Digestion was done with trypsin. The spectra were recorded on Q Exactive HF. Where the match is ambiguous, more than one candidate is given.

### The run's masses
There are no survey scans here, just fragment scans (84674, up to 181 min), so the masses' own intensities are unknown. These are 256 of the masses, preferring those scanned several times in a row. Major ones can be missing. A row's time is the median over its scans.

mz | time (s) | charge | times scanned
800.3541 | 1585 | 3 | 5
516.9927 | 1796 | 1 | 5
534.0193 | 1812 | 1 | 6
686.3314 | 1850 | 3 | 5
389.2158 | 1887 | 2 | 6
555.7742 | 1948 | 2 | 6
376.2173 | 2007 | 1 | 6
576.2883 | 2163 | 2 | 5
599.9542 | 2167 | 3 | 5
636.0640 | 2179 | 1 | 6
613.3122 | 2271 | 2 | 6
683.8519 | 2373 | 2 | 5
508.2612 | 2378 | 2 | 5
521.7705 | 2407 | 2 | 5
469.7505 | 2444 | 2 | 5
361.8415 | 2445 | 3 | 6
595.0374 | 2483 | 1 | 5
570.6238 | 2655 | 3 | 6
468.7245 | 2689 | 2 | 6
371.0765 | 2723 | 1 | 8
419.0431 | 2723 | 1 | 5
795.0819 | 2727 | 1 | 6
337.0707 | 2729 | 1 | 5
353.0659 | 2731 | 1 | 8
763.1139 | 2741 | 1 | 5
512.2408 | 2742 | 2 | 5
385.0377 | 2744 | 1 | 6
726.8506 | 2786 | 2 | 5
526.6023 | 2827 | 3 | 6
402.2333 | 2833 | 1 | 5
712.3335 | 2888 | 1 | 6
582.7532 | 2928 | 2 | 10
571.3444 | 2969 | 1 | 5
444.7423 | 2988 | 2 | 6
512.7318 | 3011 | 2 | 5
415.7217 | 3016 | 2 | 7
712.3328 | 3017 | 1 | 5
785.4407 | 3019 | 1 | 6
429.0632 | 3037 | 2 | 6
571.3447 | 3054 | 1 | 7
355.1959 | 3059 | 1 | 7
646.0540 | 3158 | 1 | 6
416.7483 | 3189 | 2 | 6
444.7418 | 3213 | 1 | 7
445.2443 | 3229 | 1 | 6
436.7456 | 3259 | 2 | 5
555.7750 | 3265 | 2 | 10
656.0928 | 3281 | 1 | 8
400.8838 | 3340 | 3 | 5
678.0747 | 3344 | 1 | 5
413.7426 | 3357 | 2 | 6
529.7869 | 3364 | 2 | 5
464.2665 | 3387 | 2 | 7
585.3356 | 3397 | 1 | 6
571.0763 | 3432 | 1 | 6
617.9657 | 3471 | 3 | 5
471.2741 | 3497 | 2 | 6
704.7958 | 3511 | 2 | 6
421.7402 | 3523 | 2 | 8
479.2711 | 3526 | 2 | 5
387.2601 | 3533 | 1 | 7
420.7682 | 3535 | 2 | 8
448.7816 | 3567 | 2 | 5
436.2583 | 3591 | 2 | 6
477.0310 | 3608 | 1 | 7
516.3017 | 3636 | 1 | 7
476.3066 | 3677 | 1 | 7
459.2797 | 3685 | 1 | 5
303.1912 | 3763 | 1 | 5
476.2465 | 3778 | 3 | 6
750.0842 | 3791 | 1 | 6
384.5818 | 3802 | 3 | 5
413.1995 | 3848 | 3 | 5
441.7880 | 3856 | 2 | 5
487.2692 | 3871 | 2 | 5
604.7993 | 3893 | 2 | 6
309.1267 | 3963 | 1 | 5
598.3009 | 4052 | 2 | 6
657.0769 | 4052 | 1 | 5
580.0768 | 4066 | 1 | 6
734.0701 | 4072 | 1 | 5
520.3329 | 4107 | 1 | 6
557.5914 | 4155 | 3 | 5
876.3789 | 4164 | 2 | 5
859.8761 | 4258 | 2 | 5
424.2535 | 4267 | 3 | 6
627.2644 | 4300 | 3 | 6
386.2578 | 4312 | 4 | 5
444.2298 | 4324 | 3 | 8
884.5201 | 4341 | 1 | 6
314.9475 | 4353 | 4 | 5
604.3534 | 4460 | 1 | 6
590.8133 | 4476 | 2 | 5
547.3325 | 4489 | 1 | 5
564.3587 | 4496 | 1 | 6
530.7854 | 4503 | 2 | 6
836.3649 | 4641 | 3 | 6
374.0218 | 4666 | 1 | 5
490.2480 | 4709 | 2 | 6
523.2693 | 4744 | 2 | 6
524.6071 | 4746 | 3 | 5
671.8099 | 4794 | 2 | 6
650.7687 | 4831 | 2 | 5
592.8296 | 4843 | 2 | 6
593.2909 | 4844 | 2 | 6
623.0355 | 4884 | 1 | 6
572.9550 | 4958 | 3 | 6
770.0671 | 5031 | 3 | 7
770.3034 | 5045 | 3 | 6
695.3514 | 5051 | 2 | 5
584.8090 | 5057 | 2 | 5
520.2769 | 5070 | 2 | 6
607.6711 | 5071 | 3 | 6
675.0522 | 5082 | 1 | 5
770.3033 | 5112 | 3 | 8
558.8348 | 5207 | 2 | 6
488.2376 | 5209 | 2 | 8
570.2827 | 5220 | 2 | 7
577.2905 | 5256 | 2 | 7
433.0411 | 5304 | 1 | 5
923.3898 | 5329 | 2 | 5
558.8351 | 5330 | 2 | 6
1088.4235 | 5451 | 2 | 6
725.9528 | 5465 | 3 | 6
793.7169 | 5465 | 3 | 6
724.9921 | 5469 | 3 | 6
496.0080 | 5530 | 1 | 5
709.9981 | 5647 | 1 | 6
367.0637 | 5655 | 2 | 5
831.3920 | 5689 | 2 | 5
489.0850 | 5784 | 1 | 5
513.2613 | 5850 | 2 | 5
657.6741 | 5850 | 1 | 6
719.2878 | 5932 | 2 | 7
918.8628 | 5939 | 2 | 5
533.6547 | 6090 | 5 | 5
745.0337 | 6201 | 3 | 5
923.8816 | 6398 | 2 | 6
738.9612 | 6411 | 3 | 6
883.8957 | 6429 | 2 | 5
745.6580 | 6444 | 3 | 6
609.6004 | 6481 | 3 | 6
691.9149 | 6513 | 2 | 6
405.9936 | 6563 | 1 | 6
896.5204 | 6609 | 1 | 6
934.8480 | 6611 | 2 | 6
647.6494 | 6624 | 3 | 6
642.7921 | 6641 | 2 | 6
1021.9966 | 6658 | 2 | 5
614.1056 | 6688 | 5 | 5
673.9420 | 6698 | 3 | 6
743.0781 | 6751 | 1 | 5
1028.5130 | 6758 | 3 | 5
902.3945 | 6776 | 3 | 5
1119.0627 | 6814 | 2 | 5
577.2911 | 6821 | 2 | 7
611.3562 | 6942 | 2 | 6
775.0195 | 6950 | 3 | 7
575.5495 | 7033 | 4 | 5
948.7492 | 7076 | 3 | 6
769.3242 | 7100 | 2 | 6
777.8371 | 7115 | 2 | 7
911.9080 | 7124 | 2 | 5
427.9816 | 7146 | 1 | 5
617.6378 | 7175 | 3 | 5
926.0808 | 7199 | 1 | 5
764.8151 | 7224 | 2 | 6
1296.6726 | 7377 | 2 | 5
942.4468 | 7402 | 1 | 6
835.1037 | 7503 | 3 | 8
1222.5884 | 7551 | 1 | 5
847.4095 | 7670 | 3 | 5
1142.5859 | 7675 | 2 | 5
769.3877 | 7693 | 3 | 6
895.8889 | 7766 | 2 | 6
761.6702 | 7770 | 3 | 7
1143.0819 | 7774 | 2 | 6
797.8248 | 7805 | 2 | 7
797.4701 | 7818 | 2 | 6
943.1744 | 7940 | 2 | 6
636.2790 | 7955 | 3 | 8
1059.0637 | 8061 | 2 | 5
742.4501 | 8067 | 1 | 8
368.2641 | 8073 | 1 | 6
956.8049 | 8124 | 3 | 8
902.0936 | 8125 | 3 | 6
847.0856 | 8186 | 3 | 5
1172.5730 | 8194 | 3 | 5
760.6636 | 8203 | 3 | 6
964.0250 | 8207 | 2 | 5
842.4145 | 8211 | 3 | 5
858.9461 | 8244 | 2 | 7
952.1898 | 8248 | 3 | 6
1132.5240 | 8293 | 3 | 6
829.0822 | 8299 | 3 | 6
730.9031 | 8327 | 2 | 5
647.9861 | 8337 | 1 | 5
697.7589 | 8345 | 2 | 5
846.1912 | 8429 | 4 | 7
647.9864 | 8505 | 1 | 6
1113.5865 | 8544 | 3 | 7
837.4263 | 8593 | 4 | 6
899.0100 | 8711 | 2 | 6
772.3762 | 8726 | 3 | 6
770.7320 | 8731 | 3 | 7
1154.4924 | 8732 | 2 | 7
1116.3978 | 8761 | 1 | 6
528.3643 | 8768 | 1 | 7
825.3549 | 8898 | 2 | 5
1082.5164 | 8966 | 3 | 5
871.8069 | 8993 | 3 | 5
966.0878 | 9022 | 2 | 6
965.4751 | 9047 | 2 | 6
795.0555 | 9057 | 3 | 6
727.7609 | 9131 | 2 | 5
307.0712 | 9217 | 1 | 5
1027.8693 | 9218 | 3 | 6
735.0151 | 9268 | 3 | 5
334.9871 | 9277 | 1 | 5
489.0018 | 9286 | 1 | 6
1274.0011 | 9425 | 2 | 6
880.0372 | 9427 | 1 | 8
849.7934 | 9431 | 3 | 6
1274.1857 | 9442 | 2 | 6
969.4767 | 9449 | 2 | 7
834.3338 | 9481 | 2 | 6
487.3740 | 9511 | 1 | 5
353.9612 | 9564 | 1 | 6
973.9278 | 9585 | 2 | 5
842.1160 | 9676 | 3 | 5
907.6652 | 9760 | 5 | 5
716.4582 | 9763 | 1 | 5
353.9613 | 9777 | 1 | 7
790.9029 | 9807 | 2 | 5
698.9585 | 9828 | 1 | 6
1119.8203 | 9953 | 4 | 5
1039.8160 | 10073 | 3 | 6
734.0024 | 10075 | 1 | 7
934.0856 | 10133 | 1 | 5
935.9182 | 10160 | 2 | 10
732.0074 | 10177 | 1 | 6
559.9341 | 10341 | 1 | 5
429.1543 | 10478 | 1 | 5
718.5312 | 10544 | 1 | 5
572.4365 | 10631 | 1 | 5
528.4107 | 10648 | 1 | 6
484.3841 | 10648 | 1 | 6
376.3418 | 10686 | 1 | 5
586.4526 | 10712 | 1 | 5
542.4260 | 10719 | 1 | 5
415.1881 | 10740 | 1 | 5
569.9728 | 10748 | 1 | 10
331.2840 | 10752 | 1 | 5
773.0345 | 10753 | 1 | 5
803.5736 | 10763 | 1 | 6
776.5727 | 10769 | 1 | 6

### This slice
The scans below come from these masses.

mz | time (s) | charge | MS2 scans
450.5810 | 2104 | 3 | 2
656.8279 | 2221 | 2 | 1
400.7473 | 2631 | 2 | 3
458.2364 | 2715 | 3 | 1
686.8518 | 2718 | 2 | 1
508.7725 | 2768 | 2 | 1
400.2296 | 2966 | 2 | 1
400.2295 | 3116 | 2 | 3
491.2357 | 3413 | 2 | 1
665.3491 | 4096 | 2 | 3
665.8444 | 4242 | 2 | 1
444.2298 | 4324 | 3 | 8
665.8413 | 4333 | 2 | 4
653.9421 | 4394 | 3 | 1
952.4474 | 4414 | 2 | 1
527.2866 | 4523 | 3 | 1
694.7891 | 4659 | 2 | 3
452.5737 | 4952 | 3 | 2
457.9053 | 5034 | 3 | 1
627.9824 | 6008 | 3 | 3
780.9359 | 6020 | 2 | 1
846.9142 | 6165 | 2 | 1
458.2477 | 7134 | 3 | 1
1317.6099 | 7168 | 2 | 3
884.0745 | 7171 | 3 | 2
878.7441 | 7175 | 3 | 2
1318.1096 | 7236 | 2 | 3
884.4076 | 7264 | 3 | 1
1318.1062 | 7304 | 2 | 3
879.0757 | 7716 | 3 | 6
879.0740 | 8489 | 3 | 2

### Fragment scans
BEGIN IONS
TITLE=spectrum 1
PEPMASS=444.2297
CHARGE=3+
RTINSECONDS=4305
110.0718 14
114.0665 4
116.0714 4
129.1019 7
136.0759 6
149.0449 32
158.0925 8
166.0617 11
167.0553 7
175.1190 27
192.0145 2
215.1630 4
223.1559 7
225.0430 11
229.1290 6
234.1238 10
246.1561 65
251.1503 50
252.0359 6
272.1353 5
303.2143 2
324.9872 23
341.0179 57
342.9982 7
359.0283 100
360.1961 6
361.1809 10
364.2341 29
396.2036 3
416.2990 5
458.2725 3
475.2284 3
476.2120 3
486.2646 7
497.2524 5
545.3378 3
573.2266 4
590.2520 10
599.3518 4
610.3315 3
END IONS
Interpreted peaks: 175.1190: y1 +R, 246.1561: y2 +A, 361.1809: y3 +N(deam), 476.2120: y4 +D, 590.2520: y5 +N, 251.1503: b2 +IH, 364.2341: b3 +L, 158.0925: y1-NH3, 229.1290: y2-NH3, 573.2266: y5-NH3, 610.3315: b5-H2O, 223.1559: a2, 110.0718: immonium H, 136.0759: immonium Y
Top candidate: IHLYTLNDN(deam)AR
Assignment confidence: 98%

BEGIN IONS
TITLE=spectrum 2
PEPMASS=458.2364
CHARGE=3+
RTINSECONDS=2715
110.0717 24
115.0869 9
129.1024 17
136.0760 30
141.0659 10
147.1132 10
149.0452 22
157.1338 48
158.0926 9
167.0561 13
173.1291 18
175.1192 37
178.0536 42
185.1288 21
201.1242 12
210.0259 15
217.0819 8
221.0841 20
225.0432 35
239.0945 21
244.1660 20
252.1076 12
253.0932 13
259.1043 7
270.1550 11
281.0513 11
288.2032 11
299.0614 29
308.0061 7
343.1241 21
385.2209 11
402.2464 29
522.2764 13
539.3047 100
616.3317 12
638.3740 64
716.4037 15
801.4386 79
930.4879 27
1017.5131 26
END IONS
Interpreted peaks: 175.1192: y1 +R, 288.2032: y2 +L, 402.2464: y3 +N, 539.3047: y4 +H, 270.1550: y4^2, 638.3740: y5 +V, 801.4386: y6 +Y, 930.4879: y7 +E, 1017.5131: y8 +S, 185.1288: b2 +IA, 158.0926: y1-NH3, 385.2209: y3-NH3, 522.2764: y4-NH3, 157.1338: a2, 217.0819: SE internal, 252.1076: HN internal, 259.1043: GNS internal, 110.0717: immonium H, 136.0760: immonium Y
Top candidate: IAGNSEYVHNLR
Assignment confidence: 99%

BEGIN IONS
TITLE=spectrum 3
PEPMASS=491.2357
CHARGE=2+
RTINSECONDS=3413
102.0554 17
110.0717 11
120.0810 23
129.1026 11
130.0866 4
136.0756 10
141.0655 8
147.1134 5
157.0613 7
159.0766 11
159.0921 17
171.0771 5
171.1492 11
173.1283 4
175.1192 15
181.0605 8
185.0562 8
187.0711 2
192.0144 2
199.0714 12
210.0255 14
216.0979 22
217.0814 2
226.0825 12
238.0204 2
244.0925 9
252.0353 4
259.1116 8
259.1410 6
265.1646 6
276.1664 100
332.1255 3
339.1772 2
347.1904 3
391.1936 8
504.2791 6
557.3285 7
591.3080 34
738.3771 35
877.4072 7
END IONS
Interpreted peaks: 175.1192: y1 +R, 276.1664: y2 +T, 391.1936: y3 +D, 504.2791: y4 +I, 591.3080: y5 +S, 738.3771: y6 +F, 244.0925: b2 +NE, 259.1410: y2-NH3, 226.0825: b2-H2O, 216.0979: a2, 199.0714: DT-H2O internal, 217.0814: DT internal, 102.0554: immonium E, 120.0810: immonium F
Top candidate: NEFSIDTR
Assignment confidence: 99%

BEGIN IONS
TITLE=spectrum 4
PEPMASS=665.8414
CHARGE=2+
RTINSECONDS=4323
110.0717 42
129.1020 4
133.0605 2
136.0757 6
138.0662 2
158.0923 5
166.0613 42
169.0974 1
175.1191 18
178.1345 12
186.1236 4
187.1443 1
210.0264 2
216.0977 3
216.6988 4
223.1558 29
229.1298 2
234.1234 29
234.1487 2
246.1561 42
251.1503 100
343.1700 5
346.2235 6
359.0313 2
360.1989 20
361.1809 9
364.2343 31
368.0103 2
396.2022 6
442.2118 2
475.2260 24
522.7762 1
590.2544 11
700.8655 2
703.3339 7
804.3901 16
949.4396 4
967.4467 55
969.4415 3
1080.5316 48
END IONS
Same neutral mass as scan 1, in a different charge state and at about the same time. A modification may sit on another residue here, which would move the fragments between the two sites. The peaks in common include that scan's b2, b3, y1, y2 and y5.
Interpreted peaks: 175.1191: y1 +R, 246.1561: y2 +A, 360.1989: y3 +N, 475.2260: y4 +D, 590.2544: y5 +N(deam), 703.3339: y6 +L, 804.3901: y7 +T, 967.4467: y8 +Y, 1080.5316: y9 +L, 251.1503: b2 +IH, 364.2343: b3 +L, 158.0923: y1-NH3, 229.1298: y2-NH3, 343.1700: y3-NH3, 949.4396: y8-H2O, 346.2235: b3-H2O, 223.1558: a2, 110.0717: immonium H, 136.0757: immonium Y
Top candidate: IHLYTLN(deam)DNAR
Assignment confidence: 90%
Lower-ranked matches: IHLYTLNDN(deam)AR (5%)
Positional isomers that this scan does not fully resolve.

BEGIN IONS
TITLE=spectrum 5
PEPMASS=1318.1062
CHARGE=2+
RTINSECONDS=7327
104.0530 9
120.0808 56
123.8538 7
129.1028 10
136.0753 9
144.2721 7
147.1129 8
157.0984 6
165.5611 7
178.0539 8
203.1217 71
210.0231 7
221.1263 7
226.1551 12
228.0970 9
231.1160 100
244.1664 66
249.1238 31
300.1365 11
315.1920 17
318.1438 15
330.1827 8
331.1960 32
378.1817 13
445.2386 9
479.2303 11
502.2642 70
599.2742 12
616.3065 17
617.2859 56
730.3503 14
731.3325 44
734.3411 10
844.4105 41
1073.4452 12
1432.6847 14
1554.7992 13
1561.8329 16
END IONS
Interpreted peaks: 147.1129: y1 +K, 244.1664: y2 +P, 331.1960: y3 +S, 445.2386: y4 +N, 502.2642: y5 +G, 617.2859: y6 +N[+0.9840], 731.3325: y7 +N, 844.4105: y8 +L, 1432.6847: y14, 231.1160: b2 +MV, 378.1817: b3 +F, 479.2303: b4 +T, 129.1028: y1-H2O, 226.1551: y2-H2O, 599.2742: y6-H2O, 203.1217: a2, 221.1263: FT-CO internal, 249.1238: FT internal, 104.0530: immonium M, 120.0808: immonium F, 136.0753: immonium Y
Top candidate: MVFTSSADGGSYICTGTLLNN[+0.9840]GNSPK
Assignment confidence: 80%
Lower-ranked matches: MVFTSSADGGSYICTGTLLN[+0.9840]NGNSPK (10%)
Positional isomers that this scan does not fully resolve.

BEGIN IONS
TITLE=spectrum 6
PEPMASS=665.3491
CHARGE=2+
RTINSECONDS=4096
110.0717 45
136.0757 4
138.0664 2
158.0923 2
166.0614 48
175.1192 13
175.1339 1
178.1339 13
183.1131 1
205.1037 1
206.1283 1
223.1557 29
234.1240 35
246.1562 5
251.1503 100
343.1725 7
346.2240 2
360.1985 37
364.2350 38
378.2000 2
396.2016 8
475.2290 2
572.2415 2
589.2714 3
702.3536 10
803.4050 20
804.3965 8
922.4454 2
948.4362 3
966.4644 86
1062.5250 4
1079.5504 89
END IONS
Compared with scan 1, the neutral mass is about 0.98 Da lighter. Recurring here: scan 1's b2, b3, y1 and y2. Shifted by that mass: that scan's y3 to 360.1985, y4 to 475.2290, y5 to 589.2714.
Interpreted peaks: 175.1192: y1 +R, 246.1562: y2 +A, 360.1985: y3 +N, 475.2290: y4 +D, 589.2714: y5 +N, 702.3536: y6 +L, 803.4050: y7 +T, 966.4644: y8 +Y, 1079.5504: y9 +L, 251.1503: b2 +IH, 364.2350: b3 +L, 158.0923: y1-NH3, 343.1725: y3-NH3, 572.2415: y5-NH3, 1062.5250: y9-NH3, 346.2240: b3-H2O, 223.1557: a2, 378.2000: LYT internal, 110.0717: immonium H, 136.0757: immonium Y
Top candidate: IHLYTLNDNAR
Assignment confidence: 99%

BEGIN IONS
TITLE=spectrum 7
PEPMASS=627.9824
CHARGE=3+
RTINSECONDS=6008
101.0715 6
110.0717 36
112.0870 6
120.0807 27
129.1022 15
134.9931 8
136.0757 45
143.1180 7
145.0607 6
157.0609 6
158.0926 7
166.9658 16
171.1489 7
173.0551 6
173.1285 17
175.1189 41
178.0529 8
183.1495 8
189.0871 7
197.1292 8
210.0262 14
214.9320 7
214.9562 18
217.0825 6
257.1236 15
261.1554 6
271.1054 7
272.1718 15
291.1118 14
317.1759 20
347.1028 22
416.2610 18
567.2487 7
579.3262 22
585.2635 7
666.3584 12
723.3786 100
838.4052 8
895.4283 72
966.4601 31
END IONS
Interpreted peaks: none made
Top candidate: unidentified

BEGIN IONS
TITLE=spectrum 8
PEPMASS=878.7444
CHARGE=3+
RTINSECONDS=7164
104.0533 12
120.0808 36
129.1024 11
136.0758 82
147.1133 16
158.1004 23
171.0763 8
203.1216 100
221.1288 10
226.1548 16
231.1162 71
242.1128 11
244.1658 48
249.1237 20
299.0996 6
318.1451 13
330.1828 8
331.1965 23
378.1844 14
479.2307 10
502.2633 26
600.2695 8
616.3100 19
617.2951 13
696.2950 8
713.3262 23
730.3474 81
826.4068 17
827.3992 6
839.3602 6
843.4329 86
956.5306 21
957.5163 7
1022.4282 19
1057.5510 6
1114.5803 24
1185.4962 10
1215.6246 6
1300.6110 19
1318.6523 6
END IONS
Interpreted peaks: 147.1133: y1 +K, 244.1658: y2 +P, 331.1965: y3 +S, 502.2633: y5 +GN, 616.3100: y6 +N, 730.3474: y7 +N, 843.4329: y8 +L, 956.5306: y9 +L, 1057.5510: y10 +T, 1114.5803: y11 +G, 1215.6246: y12 +T, 1318.6523: y13 +C, 231.1162: b2 +MV, 378.1844: b3 +F, 479.2307: b4 +T, 839.3602: b8, 129.1024: y1-H2O, 226.1548: y2-H2O, 713.3262: y7-NH3, 826.4068: y8-NH3, 1300.6110: y13-H2O, 1022.4282: b11-H2O, 1185.4962: b12-H2O, 203.1216: a2, 221.1288: FT-CO internal, 249.1237: FT internal, 104.0533: immonium M, 120.0808: immonium F, 136.0758: immonium Y
Top candidate: MVFTSSADGGSYICTGTLLNNGNSPK
Assignment confidence: 90%

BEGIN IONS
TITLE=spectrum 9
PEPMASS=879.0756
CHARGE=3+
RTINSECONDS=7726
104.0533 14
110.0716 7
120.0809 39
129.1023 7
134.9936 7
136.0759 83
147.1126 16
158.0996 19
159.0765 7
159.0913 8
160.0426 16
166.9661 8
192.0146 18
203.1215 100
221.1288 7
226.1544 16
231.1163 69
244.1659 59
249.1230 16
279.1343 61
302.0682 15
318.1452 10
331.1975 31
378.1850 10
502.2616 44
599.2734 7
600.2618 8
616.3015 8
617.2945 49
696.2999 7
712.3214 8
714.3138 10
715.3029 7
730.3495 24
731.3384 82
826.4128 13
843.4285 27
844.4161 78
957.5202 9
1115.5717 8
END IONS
Against scan 8, this peptide measures about 0.99 Da heavier. Recurring here: that scan's b2, b3, y1, y2, y3 and y5. Moved by the same mass: that scan's y6 to 617.2945, y7 to 731.3384, y8 to 844.4161, y11 to 1115.5717.
Interpreted peaks: 147.1126: y1 +K, 244.1659: y2 +P, 331.1975: y3 +S, 502.2616: y5 +GN, 617.2945: y6 +N[+0.9840], 731.3384: y7 +N, 844.4161: y8 +L, 1115.5717: y11 +GTL, 231.1163: b2 +MV, 378.1850: b3 +F, 129.1023: y1-H2O, 226.1544: y2-H2O, 599.2734: y6-H2O, 600.2618: y6-NH3, 826.4128: y8-H2O, 203.1215: a2, 159.0765: SA internal, 221.1288: FT-CO internal, 249.1230: FT internal, 104.0533: immonium M, 120.0809: immonium F, 136.0759: immonium Y
Top candidate: MVFTSSADGGSYICTGTLLNN[+0.9840]GNSPK
Assignment confidence: 80%

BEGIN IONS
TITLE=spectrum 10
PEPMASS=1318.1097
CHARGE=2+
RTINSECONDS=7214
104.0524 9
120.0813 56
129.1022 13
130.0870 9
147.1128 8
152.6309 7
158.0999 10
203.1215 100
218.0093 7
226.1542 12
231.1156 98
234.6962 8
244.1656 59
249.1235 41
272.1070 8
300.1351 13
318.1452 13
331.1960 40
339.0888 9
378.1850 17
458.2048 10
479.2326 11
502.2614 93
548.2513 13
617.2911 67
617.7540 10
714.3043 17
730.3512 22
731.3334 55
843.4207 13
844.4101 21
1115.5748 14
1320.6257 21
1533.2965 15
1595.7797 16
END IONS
Compared with scan 8, the neutral mass is about 0.99 Da heavier. Recurring here: that scan's b2, b3, b4, y1, y2, y3 and y5. Shifted by that mass: that scan's y6 to 617.2911, y7 to 731.3334, y8 to 844.4101, y11 to 1115.5748.
Interpreted peaks: 147.1128: y1 +K, 244.1656: y2 +P, 331.1960: y3 +S, 502.2614: y5 +GN, 617.2911: y6 +N[+0.9840], 731.3334: y7 +N, 844.4101: y8 +L, 1115.5748: y11 +GTL, 1595.7797: y15, 231.1156: b2 +MV, 378.1850: b3 +F, 479.2326: b4 +T, 129.1022: y1-H2O, 130.0870: y1-NH3, 226.1542: y2-H2O, 714.3043: y7-NH3, 548.2513: b5-H2O, 203.1215: a2, 249.1235: FT internal, 104.0524: immonium M, 120.0813: immonium F
Top candidate: MVFTSSADGGSYICTGTLLNN[+0.9840]GNSPK
Assignment confidence: 90%

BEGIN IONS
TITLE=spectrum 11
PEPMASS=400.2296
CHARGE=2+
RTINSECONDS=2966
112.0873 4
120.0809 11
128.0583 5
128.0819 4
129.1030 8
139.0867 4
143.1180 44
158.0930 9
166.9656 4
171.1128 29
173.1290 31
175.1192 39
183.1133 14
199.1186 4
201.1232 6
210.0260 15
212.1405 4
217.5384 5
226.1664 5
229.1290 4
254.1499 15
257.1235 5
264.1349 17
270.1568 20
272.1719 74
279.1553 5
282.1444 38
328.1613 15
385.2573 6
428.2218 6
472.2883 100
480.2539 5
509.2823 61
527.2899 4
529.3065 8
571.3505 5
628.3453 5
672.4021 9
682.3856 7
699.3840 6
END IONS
Interpreted peaks: 175.1192: y1 +R, 272.1719: y2 +P, 385.2573: y3 +L, 628.3453: y6 +GGE, 699.3840: y7 +A, 171.1128: b2 +VA, 527.2899: b6, 158.0930: y1-NH3, 143.1180: a2, 112.0873: immonium R-NH3
Top candidate: VAGGELPR isolated at M+1
Assignment confidence: 98%

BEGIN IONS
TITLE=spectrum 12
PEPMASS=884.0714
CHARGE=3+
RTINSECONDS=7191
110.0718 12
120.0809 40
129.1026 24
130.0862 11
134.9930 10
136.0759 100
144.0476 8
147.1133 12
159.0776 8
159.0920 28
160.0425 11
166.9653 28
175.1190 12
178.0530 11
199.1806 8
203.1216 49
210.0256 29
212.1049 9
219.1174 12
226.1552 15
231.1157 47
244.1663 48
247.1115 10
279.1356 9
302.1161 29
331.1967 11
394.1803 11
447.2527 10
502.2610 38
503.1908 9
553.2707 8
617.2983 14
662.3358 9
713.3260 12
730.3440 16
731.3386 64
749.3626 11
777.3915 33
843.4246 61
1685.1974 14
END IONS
Relative to scan 8, this peptide measures about 15.98 Da heavier. Shared peaks include that scan's y1, y2, y3, y5, y7 and y8.
Interpreted peaks: 147.1133: y1 +K, 244.1663: y2 +P, 331.1967: y3 +S, 502.2610: y5 +GN, 730.3440: y7 +NN, 843.4246: y8 +L, 247.1115: b2 +M[+15.9949]V, 394.1803: b3 +F, 129.1026: y1-H2O, 130.0862: y1-NH3, 226.1552: y2-H2O, 713.3260: y7-NH3, 219.1174: a2, 159.0776: SA internal, 120.0809: immonium F, 136.0759: immonium Y
Top candidate: M[+15.9949]VFTSSADGGSYICTGTLLNNGNSPK
Assignment confidence: 90%

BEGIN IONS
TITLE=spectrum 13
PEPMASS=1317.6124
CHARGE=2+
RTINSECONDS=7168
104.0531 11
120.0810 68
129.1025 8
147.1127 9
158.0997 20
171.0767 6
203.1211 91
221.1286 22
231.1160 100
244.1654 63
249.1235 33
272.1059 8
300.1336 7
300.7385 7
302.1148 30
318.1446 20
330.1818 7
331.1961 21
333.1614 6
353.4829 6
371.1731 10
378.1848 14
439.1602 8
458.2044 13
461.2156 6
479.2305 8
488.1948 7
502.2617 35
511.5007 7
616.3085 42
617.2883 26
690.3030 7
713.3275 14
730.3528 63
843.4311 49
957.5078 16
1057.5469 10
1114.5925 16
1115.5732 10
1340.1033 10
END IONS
The same neutral mass as scan 8, in a different charge state and at about the same time. Recurring here: that scan's y1, y2, y3, y5, y6, y7, y8 and y11.
Interpreted peaks: 147.1127: y1 +K, 244.1654: y2 +P, 331.1961: y3 +S, 502.2617: y5 +GN, 616.3085: y6 +N, 730.3528: y7 +N, 843.4311: y8 +L, 1114.5925: y11 +GTL, 231.1160: b2 +MV, 378.1848: b3 +F, 479.2305: b4 +T, 129.1025: y1-H2O, 713.3275: y7-NH3, 461.2156: b4-H2O, 203.1211: a2, 221.1286: FT-CO internal, 249.1235: FT internal, 104.0531: immonium M, 120.0810: immonium F
Top candidate: MVFTSSADGGSYICTGTLLNNGNSPK
Assignment confidence: 90%

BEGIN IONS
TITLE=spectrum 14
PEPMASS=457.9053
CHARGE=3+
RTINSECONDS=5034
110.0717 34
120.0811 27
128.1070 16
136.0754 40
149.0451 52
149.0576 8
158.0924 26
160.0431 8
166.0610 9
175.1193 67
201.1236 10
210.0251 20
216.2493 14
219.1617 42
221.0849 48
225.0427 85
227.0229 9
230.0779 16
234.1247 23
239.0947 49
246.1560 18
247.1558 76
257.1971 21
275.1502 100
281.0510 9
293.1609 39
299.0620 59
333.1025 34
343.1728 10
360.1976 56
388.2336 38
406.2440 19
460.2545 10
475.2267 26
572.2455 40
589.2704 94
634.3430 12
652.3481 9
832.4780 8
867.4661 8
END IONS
Compared with scan 6, the neutral mass is about 42.01 Da heavier. Recurring here: scan 6's y1, y2, y3, y4 and y5. Shifted by that mass: scan 6's b2 to 293.1609, b3 to 406.2440.
Interpreted peaks: 175.1193: y1 +R, 246.1560: y2 +A, 360.1976: y3 +N, 475.2267: y4 +D, 589.2704: y5 +N, 293.1609: b2 +(ac)-IH, 406.2440: b3 +L, 158.0924: y1-NH3, 343.1728: y3-NH3, 572.2455: y5-NH3, 275.1502: b2-H2O, 388.2336: b3-H2O, 652.3481: b5-H2O, 128.1070: a1, 230.0779: ND internal, 110.0717: immonium H, 136.0754: immonium Y
Top candidate: (ac)-IHLYTLNDNAR
Assignment confidence: 85%

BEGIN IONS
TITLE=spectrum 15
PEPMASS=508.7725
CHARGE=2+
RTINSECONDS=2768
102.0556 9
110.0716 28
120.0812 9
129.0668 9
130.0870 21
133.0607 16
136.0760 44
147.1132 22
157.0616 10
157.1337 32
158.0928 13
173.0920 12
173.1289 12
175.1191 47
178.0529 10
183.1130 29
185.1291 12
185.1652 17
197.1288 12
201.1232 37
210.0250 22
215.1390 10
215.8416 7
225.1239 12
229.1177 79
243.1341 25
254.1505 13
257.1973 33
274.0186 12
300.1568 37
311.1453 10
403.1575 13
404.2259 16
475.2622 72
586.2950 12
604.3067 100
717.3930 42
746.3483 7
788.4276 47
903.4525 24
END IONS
Interpreted peaks: 175.1191: y1 +R, 404.2259: y4 +SAA, 475.2622: y5 +A, 604.3067: y6 +E, 717.3930: y7 +L, 788.4276: y8 +A, 903.4525: y9 +D, 229.1177: b2 +LD, 300.1568: b3 +A, 158.0928: y1-NH3, 586.2950: y6-H2O, 201.1232: a2, 157.1337: AL-CO internal, 185.1291: AL internal, 215.1390: LE-CO internal, 225.1239: LE-H2O internal, 243.1341: LE internal, 102.0556: immonium E
Top candidate: LDALEASAAR
Assignment confidence: 99%

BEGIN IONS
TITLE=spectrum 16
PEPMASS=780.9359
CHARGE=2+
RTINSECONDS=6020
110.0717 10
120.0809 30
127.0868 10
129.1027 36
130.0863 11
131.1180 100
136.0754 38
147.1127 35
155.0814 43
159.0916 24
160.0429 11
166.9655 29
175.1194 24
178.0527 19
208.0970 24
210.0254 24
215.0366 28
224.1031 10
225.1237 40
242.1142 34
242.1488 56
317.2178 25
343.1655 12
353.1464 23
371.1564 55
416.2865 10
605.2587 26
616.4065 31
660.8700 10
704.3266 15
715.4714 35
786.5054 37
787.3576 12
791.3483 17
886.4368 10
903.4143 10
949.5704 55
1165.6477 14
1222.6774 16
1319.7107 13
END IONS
Interpreted peaks: 147.1127: y1 +K, 317.2178: y3 +AV, 416.2865: y4 +V, 616.4065: y6 +SL, 715.4714: y7 +V, 786.5054: y8 +A, 949.5704: y9 +Y, 1165.6477: y11 +SE, 1222.6774: y12 +G, 1319.7107: y13 +P, 242.1488: b2 +LQ, 129.1027: y1-H2O, 130.0863: y1-NH3, 225.1237: b2-NH3, 224.1031: PGS-H2O internal, 242.1142: PGS internal, 371.1564: PGSE internal, 605.2587: PGSEYA internal, 136.0754: immonium Y
Top candidate: LQPGSEYAVSLVAVK
Assignment confidence: 99%

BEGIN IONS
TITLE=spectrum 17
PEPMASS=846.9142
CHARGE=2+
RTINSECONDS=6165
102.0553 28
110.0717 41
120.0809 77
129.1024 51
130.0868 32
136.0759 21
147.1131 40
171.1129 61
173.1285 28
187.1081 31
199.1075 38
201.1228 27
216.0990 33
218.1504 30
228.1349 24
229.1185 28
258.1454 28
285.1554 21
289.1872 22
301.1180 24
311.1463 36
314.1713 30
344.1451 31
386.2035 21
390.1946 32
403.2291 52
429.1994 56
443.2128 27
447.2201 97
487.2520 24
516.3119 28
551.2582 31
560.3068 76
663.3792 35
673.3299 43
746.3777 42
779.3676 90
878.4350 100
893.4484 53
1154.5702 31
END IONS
Interpreted peaks: 147.1131: y1 +K, 390.1946: y3 +NE, 447.2201: y4 +G, 560.3068: y5 +L, 746.3777: y6 +W, 893.4484: y7 +F, 201.1228: b2 +LS, 129.1024: y1-H2O, 130.0868: y1-NH3, 258.1454: y2-H2O, 173.1285: a2, 285.1554: LGN internal, 102.0553: immonium E, 120.0809: immonium F
Top candidate: LSPTGNTEFWLGNEK
Assignment confidence: 99%

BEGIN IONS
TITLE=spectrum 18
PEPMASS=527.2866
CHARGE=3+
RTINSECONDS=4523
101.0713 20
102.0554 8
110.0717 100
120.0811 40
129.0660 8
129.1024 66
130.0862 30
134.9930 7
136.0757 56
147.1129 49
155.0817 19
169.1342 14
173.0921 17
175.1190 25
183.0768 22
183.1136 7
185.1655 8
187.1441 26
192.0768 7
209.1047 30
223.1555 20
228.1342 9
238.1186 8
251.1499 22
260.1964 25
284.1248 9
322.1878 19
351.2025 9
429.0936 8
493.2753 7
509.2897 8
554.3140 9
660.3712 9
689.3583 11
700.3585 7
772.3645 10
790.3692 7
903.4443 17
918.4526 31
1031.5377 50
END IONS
Interpreted peaks: 147.1129: y1 +K, 260.1964: y2 +L, 660.3712: y5 +ERD, 918.4526: y7 +EE, 1031.5377: y8 +L, 129.0660: b2 +AG, 228.1342: b3 +V, 129.1024: y1-H2O, 130.0862: y1-NH3, 101.0713: a2, 322.1878: LAH internal, 102.0554: immonium E, 110.0717: immonium H
Top candidate: AGVLAHLEEERDLK
Assignment confidence: 95%

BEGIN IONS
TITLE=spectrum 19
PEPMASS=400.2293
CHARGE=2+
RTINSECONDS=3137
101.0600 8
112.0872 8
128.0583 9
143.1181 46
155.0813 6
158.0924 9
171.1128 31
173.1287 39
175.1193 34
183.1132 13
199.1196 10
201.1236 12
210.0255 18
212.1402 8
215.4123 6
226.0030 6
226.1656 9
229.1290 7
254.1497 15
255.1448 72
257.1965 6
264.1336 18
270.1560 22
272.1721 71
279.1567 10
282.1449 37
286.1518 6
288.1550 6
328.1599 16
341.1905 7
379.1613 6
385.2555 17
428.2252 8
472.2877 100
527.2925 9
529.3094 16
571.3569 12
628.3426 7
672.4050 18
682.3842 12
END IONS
Interpreted peaks: 175.1193: y1 +R, 272.1721: y2 +P, 385.2555: y3 +L, 628.3426: y6 +GGE, 171.1128: b2 +VA, 158.0924: y1-NH3, 255.1448: y2-NH3, 341.1905: y7-H2O^2, 143.1181: a2, 112.0872: immonium R-NH3
Top candidate: VAGGELPR isolated at M+1
Assignment confidence: 90%

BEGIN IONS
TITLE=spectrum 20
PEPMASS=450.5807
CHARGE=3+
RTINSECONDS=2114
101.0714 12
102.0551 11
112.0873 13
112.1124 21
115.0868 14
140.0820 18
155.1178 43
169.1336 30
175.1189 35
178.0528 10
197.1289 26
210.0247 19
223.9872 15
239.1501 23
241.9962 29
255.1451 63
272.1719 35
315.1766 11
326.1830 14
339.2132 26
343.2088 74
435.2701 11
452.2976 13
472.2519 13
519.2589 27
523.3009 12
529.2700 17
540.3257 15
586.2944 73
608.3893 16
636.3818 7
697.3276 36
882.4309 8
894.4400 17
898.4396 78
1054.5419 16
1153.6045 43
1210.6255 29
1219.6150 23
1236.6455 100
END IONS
Interpreted peaks: 175.1189: y1 +R, 272.1719: y2 +P, 523.3009: y5 +GPP, 326.1830: y6^2 +Q, 894.4400: y8 +EN, 343.2088: b3 +VRS, 255.1451: y2-NH3, 239.1501: b2-NH3, 101.0714: immonium Q, 102.0551: immonium E, 112.0873: immonium R-NH3
Top candidate: VRSLENQGPPPR
Assignment confidence: 99%

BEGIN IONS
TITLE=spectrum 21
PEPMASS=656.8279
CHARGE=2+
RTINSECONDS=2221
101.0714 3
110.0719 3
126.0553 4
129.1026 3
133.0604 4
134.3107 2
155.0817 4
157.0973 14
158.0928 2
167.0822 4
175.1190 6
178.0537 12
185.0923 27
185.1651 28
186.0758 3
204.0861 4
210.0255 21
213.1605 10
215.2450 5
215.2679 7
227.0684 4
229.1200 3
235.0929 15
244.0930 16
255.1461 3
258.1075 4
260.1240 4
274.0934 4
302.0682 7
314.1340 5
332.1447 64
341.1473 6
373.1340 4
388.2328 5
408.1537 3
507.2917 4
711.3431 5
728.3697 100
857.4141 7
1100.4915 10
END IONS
Interpreted peaks: 175.1190: y1 +R, 388.2328: y3 +VN, 728.3697: y6 +PNE, 857.4141: y7 +E, 1100.4915: y9 +DQ, 213.1605: b2 +VL, 158.0928: y1-NH3, 711.3431: y6-NH3, 185.1651: a2, 341.1473: EPN internal, 373.1340: DQE internal, 101.0714: immonium Q
Top candidate: VLDQEPNEVNR
Assignment confidence: 85%

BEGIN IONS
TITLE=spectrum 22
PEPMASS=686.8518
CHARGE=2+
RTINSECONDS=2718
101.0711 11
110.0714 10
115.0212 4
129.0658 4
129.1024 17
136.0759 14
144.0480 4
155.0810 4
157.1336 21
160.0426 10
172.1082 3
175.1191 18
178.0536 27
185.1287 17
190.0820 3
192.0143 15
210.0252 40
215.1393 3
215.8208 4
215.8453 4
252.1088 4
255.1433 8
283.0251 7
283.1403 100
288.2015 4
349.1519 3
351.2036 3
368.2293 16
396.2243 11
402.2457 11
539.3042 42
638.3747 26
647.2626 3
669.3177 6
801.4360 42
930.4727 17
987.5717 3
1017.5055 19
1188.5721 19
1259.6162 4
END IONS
The same neutral mass as scan 2, in a different charge state and at about the same time. Recurring here: that scan's y1, y2, y3, y4, y5, y6, y7 and y8.
Interpreted peaks: 175.1191: y1 +R, 288.2015: y2 +L, 402.2457: y3 +N, 539.3042: y4 +H, 638.3747: y5 +V, 801.4360: y6 +Y, 930.4727: y7 +E, 1017.5055: y8 +S, 1188.5721: y10 +GN, 1259.6162: y11 +A, 185.1287: b2 +IA, 157.1336: a2, 101.0711: AG-CO internal, 129.0658: AG internal, 252.1088: HN internal, 110.0714: immonium H, 136.0759: immonium Y
Top candidate: IAGNSEYVHNLR
Assignment confidence: 99%

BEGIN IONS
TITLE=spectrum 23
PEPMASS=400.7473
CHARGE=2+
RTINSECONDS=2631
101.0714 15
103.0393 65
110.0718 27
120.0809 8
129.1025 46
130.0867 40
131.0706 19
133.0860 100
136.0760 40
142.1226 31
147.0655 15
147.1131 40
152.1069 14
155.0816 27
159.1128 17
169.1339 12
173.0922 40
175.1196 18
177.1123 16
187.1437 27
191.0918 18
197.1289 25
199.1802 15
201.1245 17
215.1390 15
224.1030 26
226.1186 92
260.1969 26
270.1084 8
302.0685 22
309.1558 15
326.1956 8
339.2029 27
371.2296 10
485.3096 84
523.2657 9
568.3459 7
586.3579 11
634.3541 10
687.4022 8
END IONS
Interpreted peaks: 147.1131: y1 +K, 260.1969: y2 +I, 485.3096: y4 +PQ, 586.3579: y5 +T, 687.4022: y6 +T, 215.1390: b2 +LT, 129.1025: y1-H2O, 130.0867: y1-NH3, 371.2296: y3-NH3, 568.3459: y5-H2O, 197.1289: b2-H2O, 187.1437: a2, 339.2029: PQI internal, 101.0714: immonium Q
Top candidate: LTTPQIK
Assignment confidence: 99%

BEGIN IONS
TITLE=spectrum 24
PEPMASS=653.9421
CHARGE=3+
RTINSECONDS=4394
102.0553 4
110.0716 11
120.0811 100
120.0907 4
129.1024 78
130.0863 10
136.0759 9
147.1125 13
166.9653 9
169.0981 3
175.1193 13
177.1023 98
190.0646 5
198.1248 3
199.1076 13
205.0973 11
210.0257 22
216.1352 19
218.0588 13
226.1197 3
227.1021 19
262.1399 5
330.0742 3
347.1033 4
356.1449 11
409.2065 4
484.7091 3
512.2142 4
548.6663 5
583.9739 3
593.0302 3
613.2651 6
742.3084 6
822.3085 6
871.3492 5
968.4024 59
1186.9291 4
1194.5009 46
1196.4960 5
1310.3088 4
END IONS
Interpreted peaks: 147.1125: y1 +K, 262.1399: y2 +D, 409.2065: y3 +F, 512.2142: y4 +C, 613.2651: y5 +T, 742.3084: y6 +E, 871.3492: y7 +E, 968.4024: y8 +P, 484.7091: y8^2, 1194.5009: y10 +PE, 205.0973: b2 +GF, 129.1024: y1-H2O, 130.0863: y1-NH3, 177.1023: a2, 190.0646: NC-CO internal, 198.1248: SK-H2O internal, 199.1076: PE-CO internal, 216.1352: SK internal, 218.0588: NC internal, 227.1021: PE internal, 347.1033: NCE internal, 356.1449: EPE internal, 102.0553: immonium E, 120.0811: immonium F
Top candidate: GFNCESKPEPEETCFDK
Assignment confidence: 90%

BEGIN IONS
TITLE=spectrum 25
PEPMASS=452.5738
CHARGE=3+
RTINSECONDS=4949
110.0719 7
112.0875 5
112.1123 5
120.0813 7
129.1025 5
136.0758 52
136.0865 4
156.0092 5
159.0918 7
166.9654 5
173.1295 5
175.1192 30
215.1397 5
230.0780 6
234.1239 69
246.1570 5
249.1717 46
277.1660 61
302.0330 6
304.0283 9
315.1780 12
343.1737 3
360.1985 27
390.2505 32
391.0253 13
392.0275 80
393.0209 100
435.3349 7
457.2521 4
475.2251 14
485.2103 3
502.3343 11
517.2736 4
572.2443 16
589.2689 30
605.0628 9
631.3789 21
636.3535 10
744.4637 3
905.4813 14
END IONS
Relative to scan 6, the neutral mass is about 26.02 Da heavier. Shared peaks include scan 6's y1, y2, y3, y4 and y5. Moved by the same mass: scan 6's b2 to 277.1660, b3 to 390.2505.
Interpreted peaks: 175.1192: y1 +R, 246.1570: y2 +A, 360.1985: y3 +N, 475.2251: y4 +D, 589.2689: y5 +N, 277.1660: b2 +(+26)-IH, 390.2505: b3 +L, 343.1737: y3-NH3, 572.2443: y5-NH3, 636.3535: b5-H2O, 112.1123: a1, 249.1717: a2, 215.1397: TL internal, 230.0780: ND internal, 110.0719: immonium H, 112.0875: immonium R-NH3, 136.0758: immonium Y
Top candidate: (+26)-IHLYTLNDNAR
Assignment confidence: 85%

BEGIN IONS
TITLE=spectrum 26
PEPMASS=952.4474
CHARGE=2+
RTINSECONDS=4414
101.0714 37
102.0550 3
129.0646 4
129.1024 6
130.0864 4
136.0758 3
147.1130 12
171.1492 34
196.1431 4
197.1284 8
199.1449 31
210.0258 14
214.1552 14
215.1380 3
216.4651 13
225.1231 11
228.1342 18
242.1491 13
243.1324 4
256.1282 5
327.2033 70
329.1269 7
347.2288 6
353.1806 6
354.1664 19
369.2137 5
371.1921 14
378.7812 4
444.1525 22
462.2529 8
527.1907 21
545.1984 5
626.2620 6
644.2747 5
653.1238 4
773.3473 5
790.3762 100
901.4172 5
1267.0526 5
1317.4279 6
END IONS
Interpreted peaks: 147.1130: y1 +K, 347.2288: y3 +TV, 462.2529: y4 +D, 790.3762: y7 +PCQ, 199.1449: b2 +VV, 327.2033: b3 +Q, 129.1024: y1-H2O, 130.0864: y1-NH3, 773.3473: y7-NH3, 901.4172: y8-H2O, 171.1492: a2, 214.1552: QL-CO internal, 215.1380: LE-CO internal, 225.1231: LE-H2O internal, 228.1342: VQ internal, 242.1491: QL internal, 243.1324: LE internal, 329.1269: PCQ internal, 353.1806: QLE-H2O internal, 371.1921: QLE internal, 444.1525: PCQD internal, 545.1984: PCQDT internal, 644.2747: PCQDTV internal, 101.0714: immonium Q, 102.0550: immonium E
Top candidate: VVQLEANCQEPCQDTVK
Assignment confidence: 90%

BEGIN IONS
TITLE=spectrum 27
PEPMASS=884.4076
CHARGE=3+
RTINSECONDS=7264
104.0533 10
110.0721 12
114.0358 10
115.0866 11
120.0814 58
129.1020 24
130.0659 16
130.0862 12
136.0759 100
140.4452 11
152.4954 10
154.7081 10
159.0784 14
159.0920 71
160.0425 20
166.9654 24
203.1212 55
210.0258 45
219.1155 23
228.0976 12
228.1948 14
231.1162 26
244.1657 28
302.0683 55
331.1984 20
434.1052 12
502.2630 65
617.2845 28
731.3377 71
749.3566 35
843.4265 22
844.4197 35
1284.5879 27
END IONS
Relative to scan 12, this peptide measures about 1.01 Da heavier. Recurring here: that scan's y2, y3 and y5. Shifted by that mass: that scan's y7 to 731.3377, y8 to 844.4197.
Interpreted peaks: 244.1657: y2 +PK, 331.1984: y3 +S, 502.2630: y5 +GN, 617.2845: y6 +N[+0.9840], 731.3377: y7 +N, 844.4197: y8 +L, 129.1020: y1-H2O, 130.0862: y1-NH3, 219.1155: a2, 159.0784: SA internal, 104.0533: immonium M, 120.0814: immonium F, 136.0759: immonium Y
Top candidate: M[+15.9949]VFTSSADGGSYICTGTLLNN[+0.9840]GNSPK
Assignment confidence: 60%

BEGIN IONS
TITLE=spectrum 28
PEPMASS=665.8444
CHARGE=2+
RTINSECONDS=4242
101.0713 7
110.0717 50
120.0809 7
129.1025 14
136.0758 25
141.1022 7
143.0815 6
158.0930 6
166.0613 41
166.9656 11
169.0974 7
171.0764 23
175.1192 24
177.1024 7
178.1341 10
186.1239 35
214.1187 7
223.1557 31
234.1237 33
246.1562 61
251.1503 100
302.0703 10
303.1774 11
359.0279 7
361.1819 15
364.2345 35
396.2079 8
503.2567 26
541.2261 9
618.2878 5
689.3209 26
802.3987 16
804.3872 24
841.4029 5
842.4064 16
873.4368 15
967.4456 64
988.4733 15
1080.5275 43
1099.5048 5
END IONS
The same precursor as scan 4. A modification may sit on another residue here, which would move the fragments between the two sites. Shared peaks include scan 4's b2, b3, y1, y2, y7, y8 and y9.
Interpreted peaks: 175.1192: y1 +R, 246.1562: y2 +A, 361.1819: y3 +N(deam), 804.3872: y7, 967.4456: y8 +Y, 1080.5275: y9 +L, 251.1503: b2 +IH, 364.2345: b3 +L, 158.0930: y1-NH3, 223.1557: a2, 110.0717: immonium H, 136.0758: immonium Y
Top candidate: IHLYTLNDN(deam)AR
Assignment confidence: 99%

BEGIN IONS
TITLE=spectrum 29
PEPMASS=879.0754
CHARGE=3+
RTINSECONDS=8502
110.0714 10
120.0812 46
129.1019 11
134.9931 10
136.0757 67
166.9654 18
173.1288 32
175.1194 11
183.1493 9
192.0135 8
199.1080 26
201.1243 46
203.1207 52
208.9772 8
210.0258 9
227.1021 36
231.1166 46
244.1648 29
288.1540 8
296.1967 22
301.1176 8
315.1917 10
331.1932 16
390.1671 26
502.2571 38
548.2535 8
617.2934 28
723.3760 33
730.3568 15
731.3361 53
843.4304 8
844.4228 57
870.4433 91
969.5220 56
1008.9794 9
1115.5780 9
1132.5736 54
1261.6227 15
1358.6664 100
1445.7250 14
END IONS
The same neutral mass as scan 10, at another charge, but 21 min later. Shared peaks include that scan's b2, y2, y3, y5, y6, y7, y8 and y11.
Interpreted peaks: 244.1648: y2 +PK, 331.1932: y3 +S, 502.2571: y5 +GN, 617.2934: y6 +N[+0.9840], 731.3361: y7 +N, 844.4228: y8 +L, 1115.5780: y11 +GTL, 231.1166: b2 +MV, 129.1019: y1-H2O, 548.2535: b5-H2O, 203.1207: a2, 301.1176: ADGG internal, 120.0812: immonium F, 136.0757: immonium Y
Top candidate: MVFTSSADGGSYICTGTLLNN[+0.9840]GNSPK
Assignment confidence: 85%

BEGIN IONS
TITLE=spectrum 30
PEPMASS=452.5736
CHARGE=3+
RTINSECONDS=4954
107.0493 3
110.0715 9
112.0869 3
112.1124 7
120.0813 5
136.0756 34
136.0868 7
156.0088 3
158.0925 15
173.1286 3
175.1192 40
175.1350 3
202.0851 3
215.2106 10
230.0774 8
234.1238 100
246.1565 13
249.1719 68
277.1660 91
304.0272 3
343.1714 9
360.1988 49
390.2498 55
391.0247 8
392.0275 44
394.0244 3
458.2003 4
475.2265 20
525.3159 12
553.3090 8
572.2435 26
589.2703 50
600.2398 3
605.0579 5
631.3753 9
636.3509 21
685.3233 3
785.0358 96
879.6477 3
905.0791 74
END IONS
Same precursor as scan 25 and at about the same time. Shared peaks include scan 25's b2, b3, y1, y2, y3, y4 and y5.
Interpreted peaks: 175.1192: y1 +R, 246.1565: y2 +A, 360.1988: y3 +N, 475.2265: y4 +D, 589.2703: y5 +N, 277.1660: b2 +(+26)-IH, 390.2498: b3 +L, 553.3090: b4 +Y, 158.0925: y1-NH3, 343.1714: y3-NH3, 458.2003: y4-NH3, 572.2435: y5-NH3, 685.3233: y6-NH3, 636.3509: b5-H2O, 112.1124: a1, 249.1719: a2, 525.3159: a4, 230.0774: ND internal, 110.0715: immonium H, 112.0869: immonium R-NH3, 136.0756: immonium Y
Top candidate: (+26)-IHLYTLNDNAR
Assignment confidence: 90%

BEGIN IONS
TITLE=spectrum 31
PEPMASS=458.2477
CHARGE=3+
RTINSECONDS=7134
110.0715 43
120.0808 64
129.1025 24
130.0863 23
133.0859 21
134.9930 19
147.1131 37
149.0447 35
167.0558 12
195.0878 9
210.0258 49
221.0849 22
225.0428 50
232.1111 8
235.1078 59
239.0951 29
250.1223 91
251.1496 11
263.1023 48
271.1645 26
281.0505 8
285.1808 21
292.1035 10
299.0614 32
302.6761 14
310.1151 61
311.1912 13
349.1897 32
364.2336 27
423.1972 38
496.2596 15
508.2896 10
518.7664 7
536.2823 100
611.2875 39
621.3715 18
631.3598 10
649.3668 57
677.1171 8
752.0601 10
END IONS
Interpreted peaks: 147.1131: y1 +K, 250.1223: y2 +C, 349.1897: y3 +V, 496.2596: y4 +F, 611.2875: y5 +D, 364.2336: b3 +ILH, 536.2823: b5 +GD, 649.3668: b6 +L, 129.1025: y1-H2O, 130.0863: y1-NH3, 232.1111: y2-H2O, 631.3598: b6-H2O, 508.2896: a5, 621.3715: a6, 195.0878: HG internal, 235.1078: DF-CO internal, 251.1496: LH internal, 263.1023: DF internal, 310.1151: HGD internal, 423.1972: LHGD internal, 110.0715: immonium H, 120.0808: immonium F
Top candidate: ILHGDLIDFVCK
Assignment confidence: 90%

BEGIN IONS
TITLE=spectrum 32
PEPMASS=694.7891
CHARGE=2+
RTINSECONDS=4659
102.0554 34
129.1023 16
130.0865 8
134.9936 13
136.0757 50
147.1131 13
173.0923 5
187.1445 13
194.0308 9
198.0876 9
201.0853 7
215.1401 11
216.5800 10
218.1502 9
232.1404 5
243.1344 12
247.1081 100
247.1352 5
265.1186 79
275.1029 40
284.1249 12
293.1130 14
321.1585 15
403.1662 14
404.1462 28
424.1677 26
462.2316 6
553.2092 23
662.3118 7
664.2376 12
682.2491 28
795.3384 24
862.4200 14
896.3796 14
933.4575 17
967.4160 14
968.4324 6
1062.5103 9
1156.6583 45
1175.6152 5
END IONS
Interpreted peaks: 147.1131: y1 +K, 218.1502: y2 +A, 321.1585: y3 +C, 424.1677: y4 +C, 553.2092: y5 +E, 682.2491: y6 +E, 795.3384: y7 +L, 896.3796: y8 +T, 967.4160: y9 +A, 293.1130: b2 +EY, 129.1023: y1-H2O, 130.0865: y1-NH3, 664.2376: y6-H2O, 275.1029: b2-H2O, 404.1462: b3-H2O, 102.0554: a1, 265.1186: a2, 173.0923: AT internal, 187.1445: TL-CO internal, 201.0853: EA internal, 215.1401: TL internal, 243.1344: LE internal, 136.0757: immonium Y
Top candidate: EYEATLEECCAK
Assignment confidence: 90%

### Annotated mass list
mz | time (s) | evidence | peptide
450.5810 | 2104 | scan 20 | VRSLENQGPPPR
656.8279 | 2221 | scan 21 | VLDQEPNEVNR
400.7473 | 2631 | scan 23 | LTTPQIK
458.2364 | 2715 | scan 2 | IAGNSEYVHNLR
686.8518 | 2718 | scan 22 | IAGNSEYVHNLR
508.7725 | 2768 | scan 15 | LDALEASAAR
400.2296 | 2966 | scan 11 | VAGGELPR isolated at M+1
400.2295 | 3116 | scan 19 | VAGGELPR isolated at M+1
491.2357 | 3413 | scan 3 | NEFSIDTR
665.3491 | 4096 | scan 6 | IHLYTLNDNAR
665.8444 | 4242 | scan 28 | IHLYTLNDN(deam)AR
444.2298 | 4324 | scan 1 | IHLYTLNDN(deam)AR
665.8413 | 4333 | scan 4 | IHLYTLN(deam)DNAR (site uncertain)
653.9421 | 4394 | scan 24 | GFNCESKPEPEETCFDK
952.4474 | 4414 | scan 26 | VVQLEANCQEPCQDTVK
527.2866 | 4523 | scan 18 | AGVLAHLEEERDLK
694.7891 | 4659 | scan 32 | EYEATLEECCAK
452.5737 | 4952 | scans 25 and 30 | (+26)-IHLYTLNDNAR
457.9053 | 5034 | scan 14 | (ac)-IHLYTLNDNAR
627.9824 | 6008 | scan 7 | unassigned
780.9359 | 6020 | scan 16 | LQPGSEYAVSLVAVK
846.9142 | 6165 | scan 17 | LSPTGNTEFWLGNEK
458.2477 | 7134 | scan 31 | ILHGDLIDFVCK
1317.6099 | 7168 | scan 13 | MVFTSSADGGSYICTGTLLNNGNSPK
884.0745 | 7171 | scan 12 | M[+15.9949]VFTSSADGGSYICTGTLLNNGNSPK
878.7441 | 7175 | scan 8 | MVFTSSADGGSYICTGTLLNNGNSPK
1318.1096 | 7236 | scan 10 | MVFTSSADGGSYICTGTLLNN[+0.9840]GNSPK
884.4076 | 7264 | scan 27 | M[+15.9949]VFTSSADGGSYICTGTLLNN[+0.9840]GNSPK (uncertain)
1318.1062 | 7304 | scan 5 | MVFTSSADGGSYICTGTLLNN[+0.9840]GNSPK (site uncertain)
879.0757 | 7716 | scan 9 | MVFTSSADGGSYICTGTLLNN[+0.9840]GNSPK (uncertain)
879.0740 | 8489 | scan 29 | MVFTSSADGGSYICTGTLLNN[+0.9840]GNSPK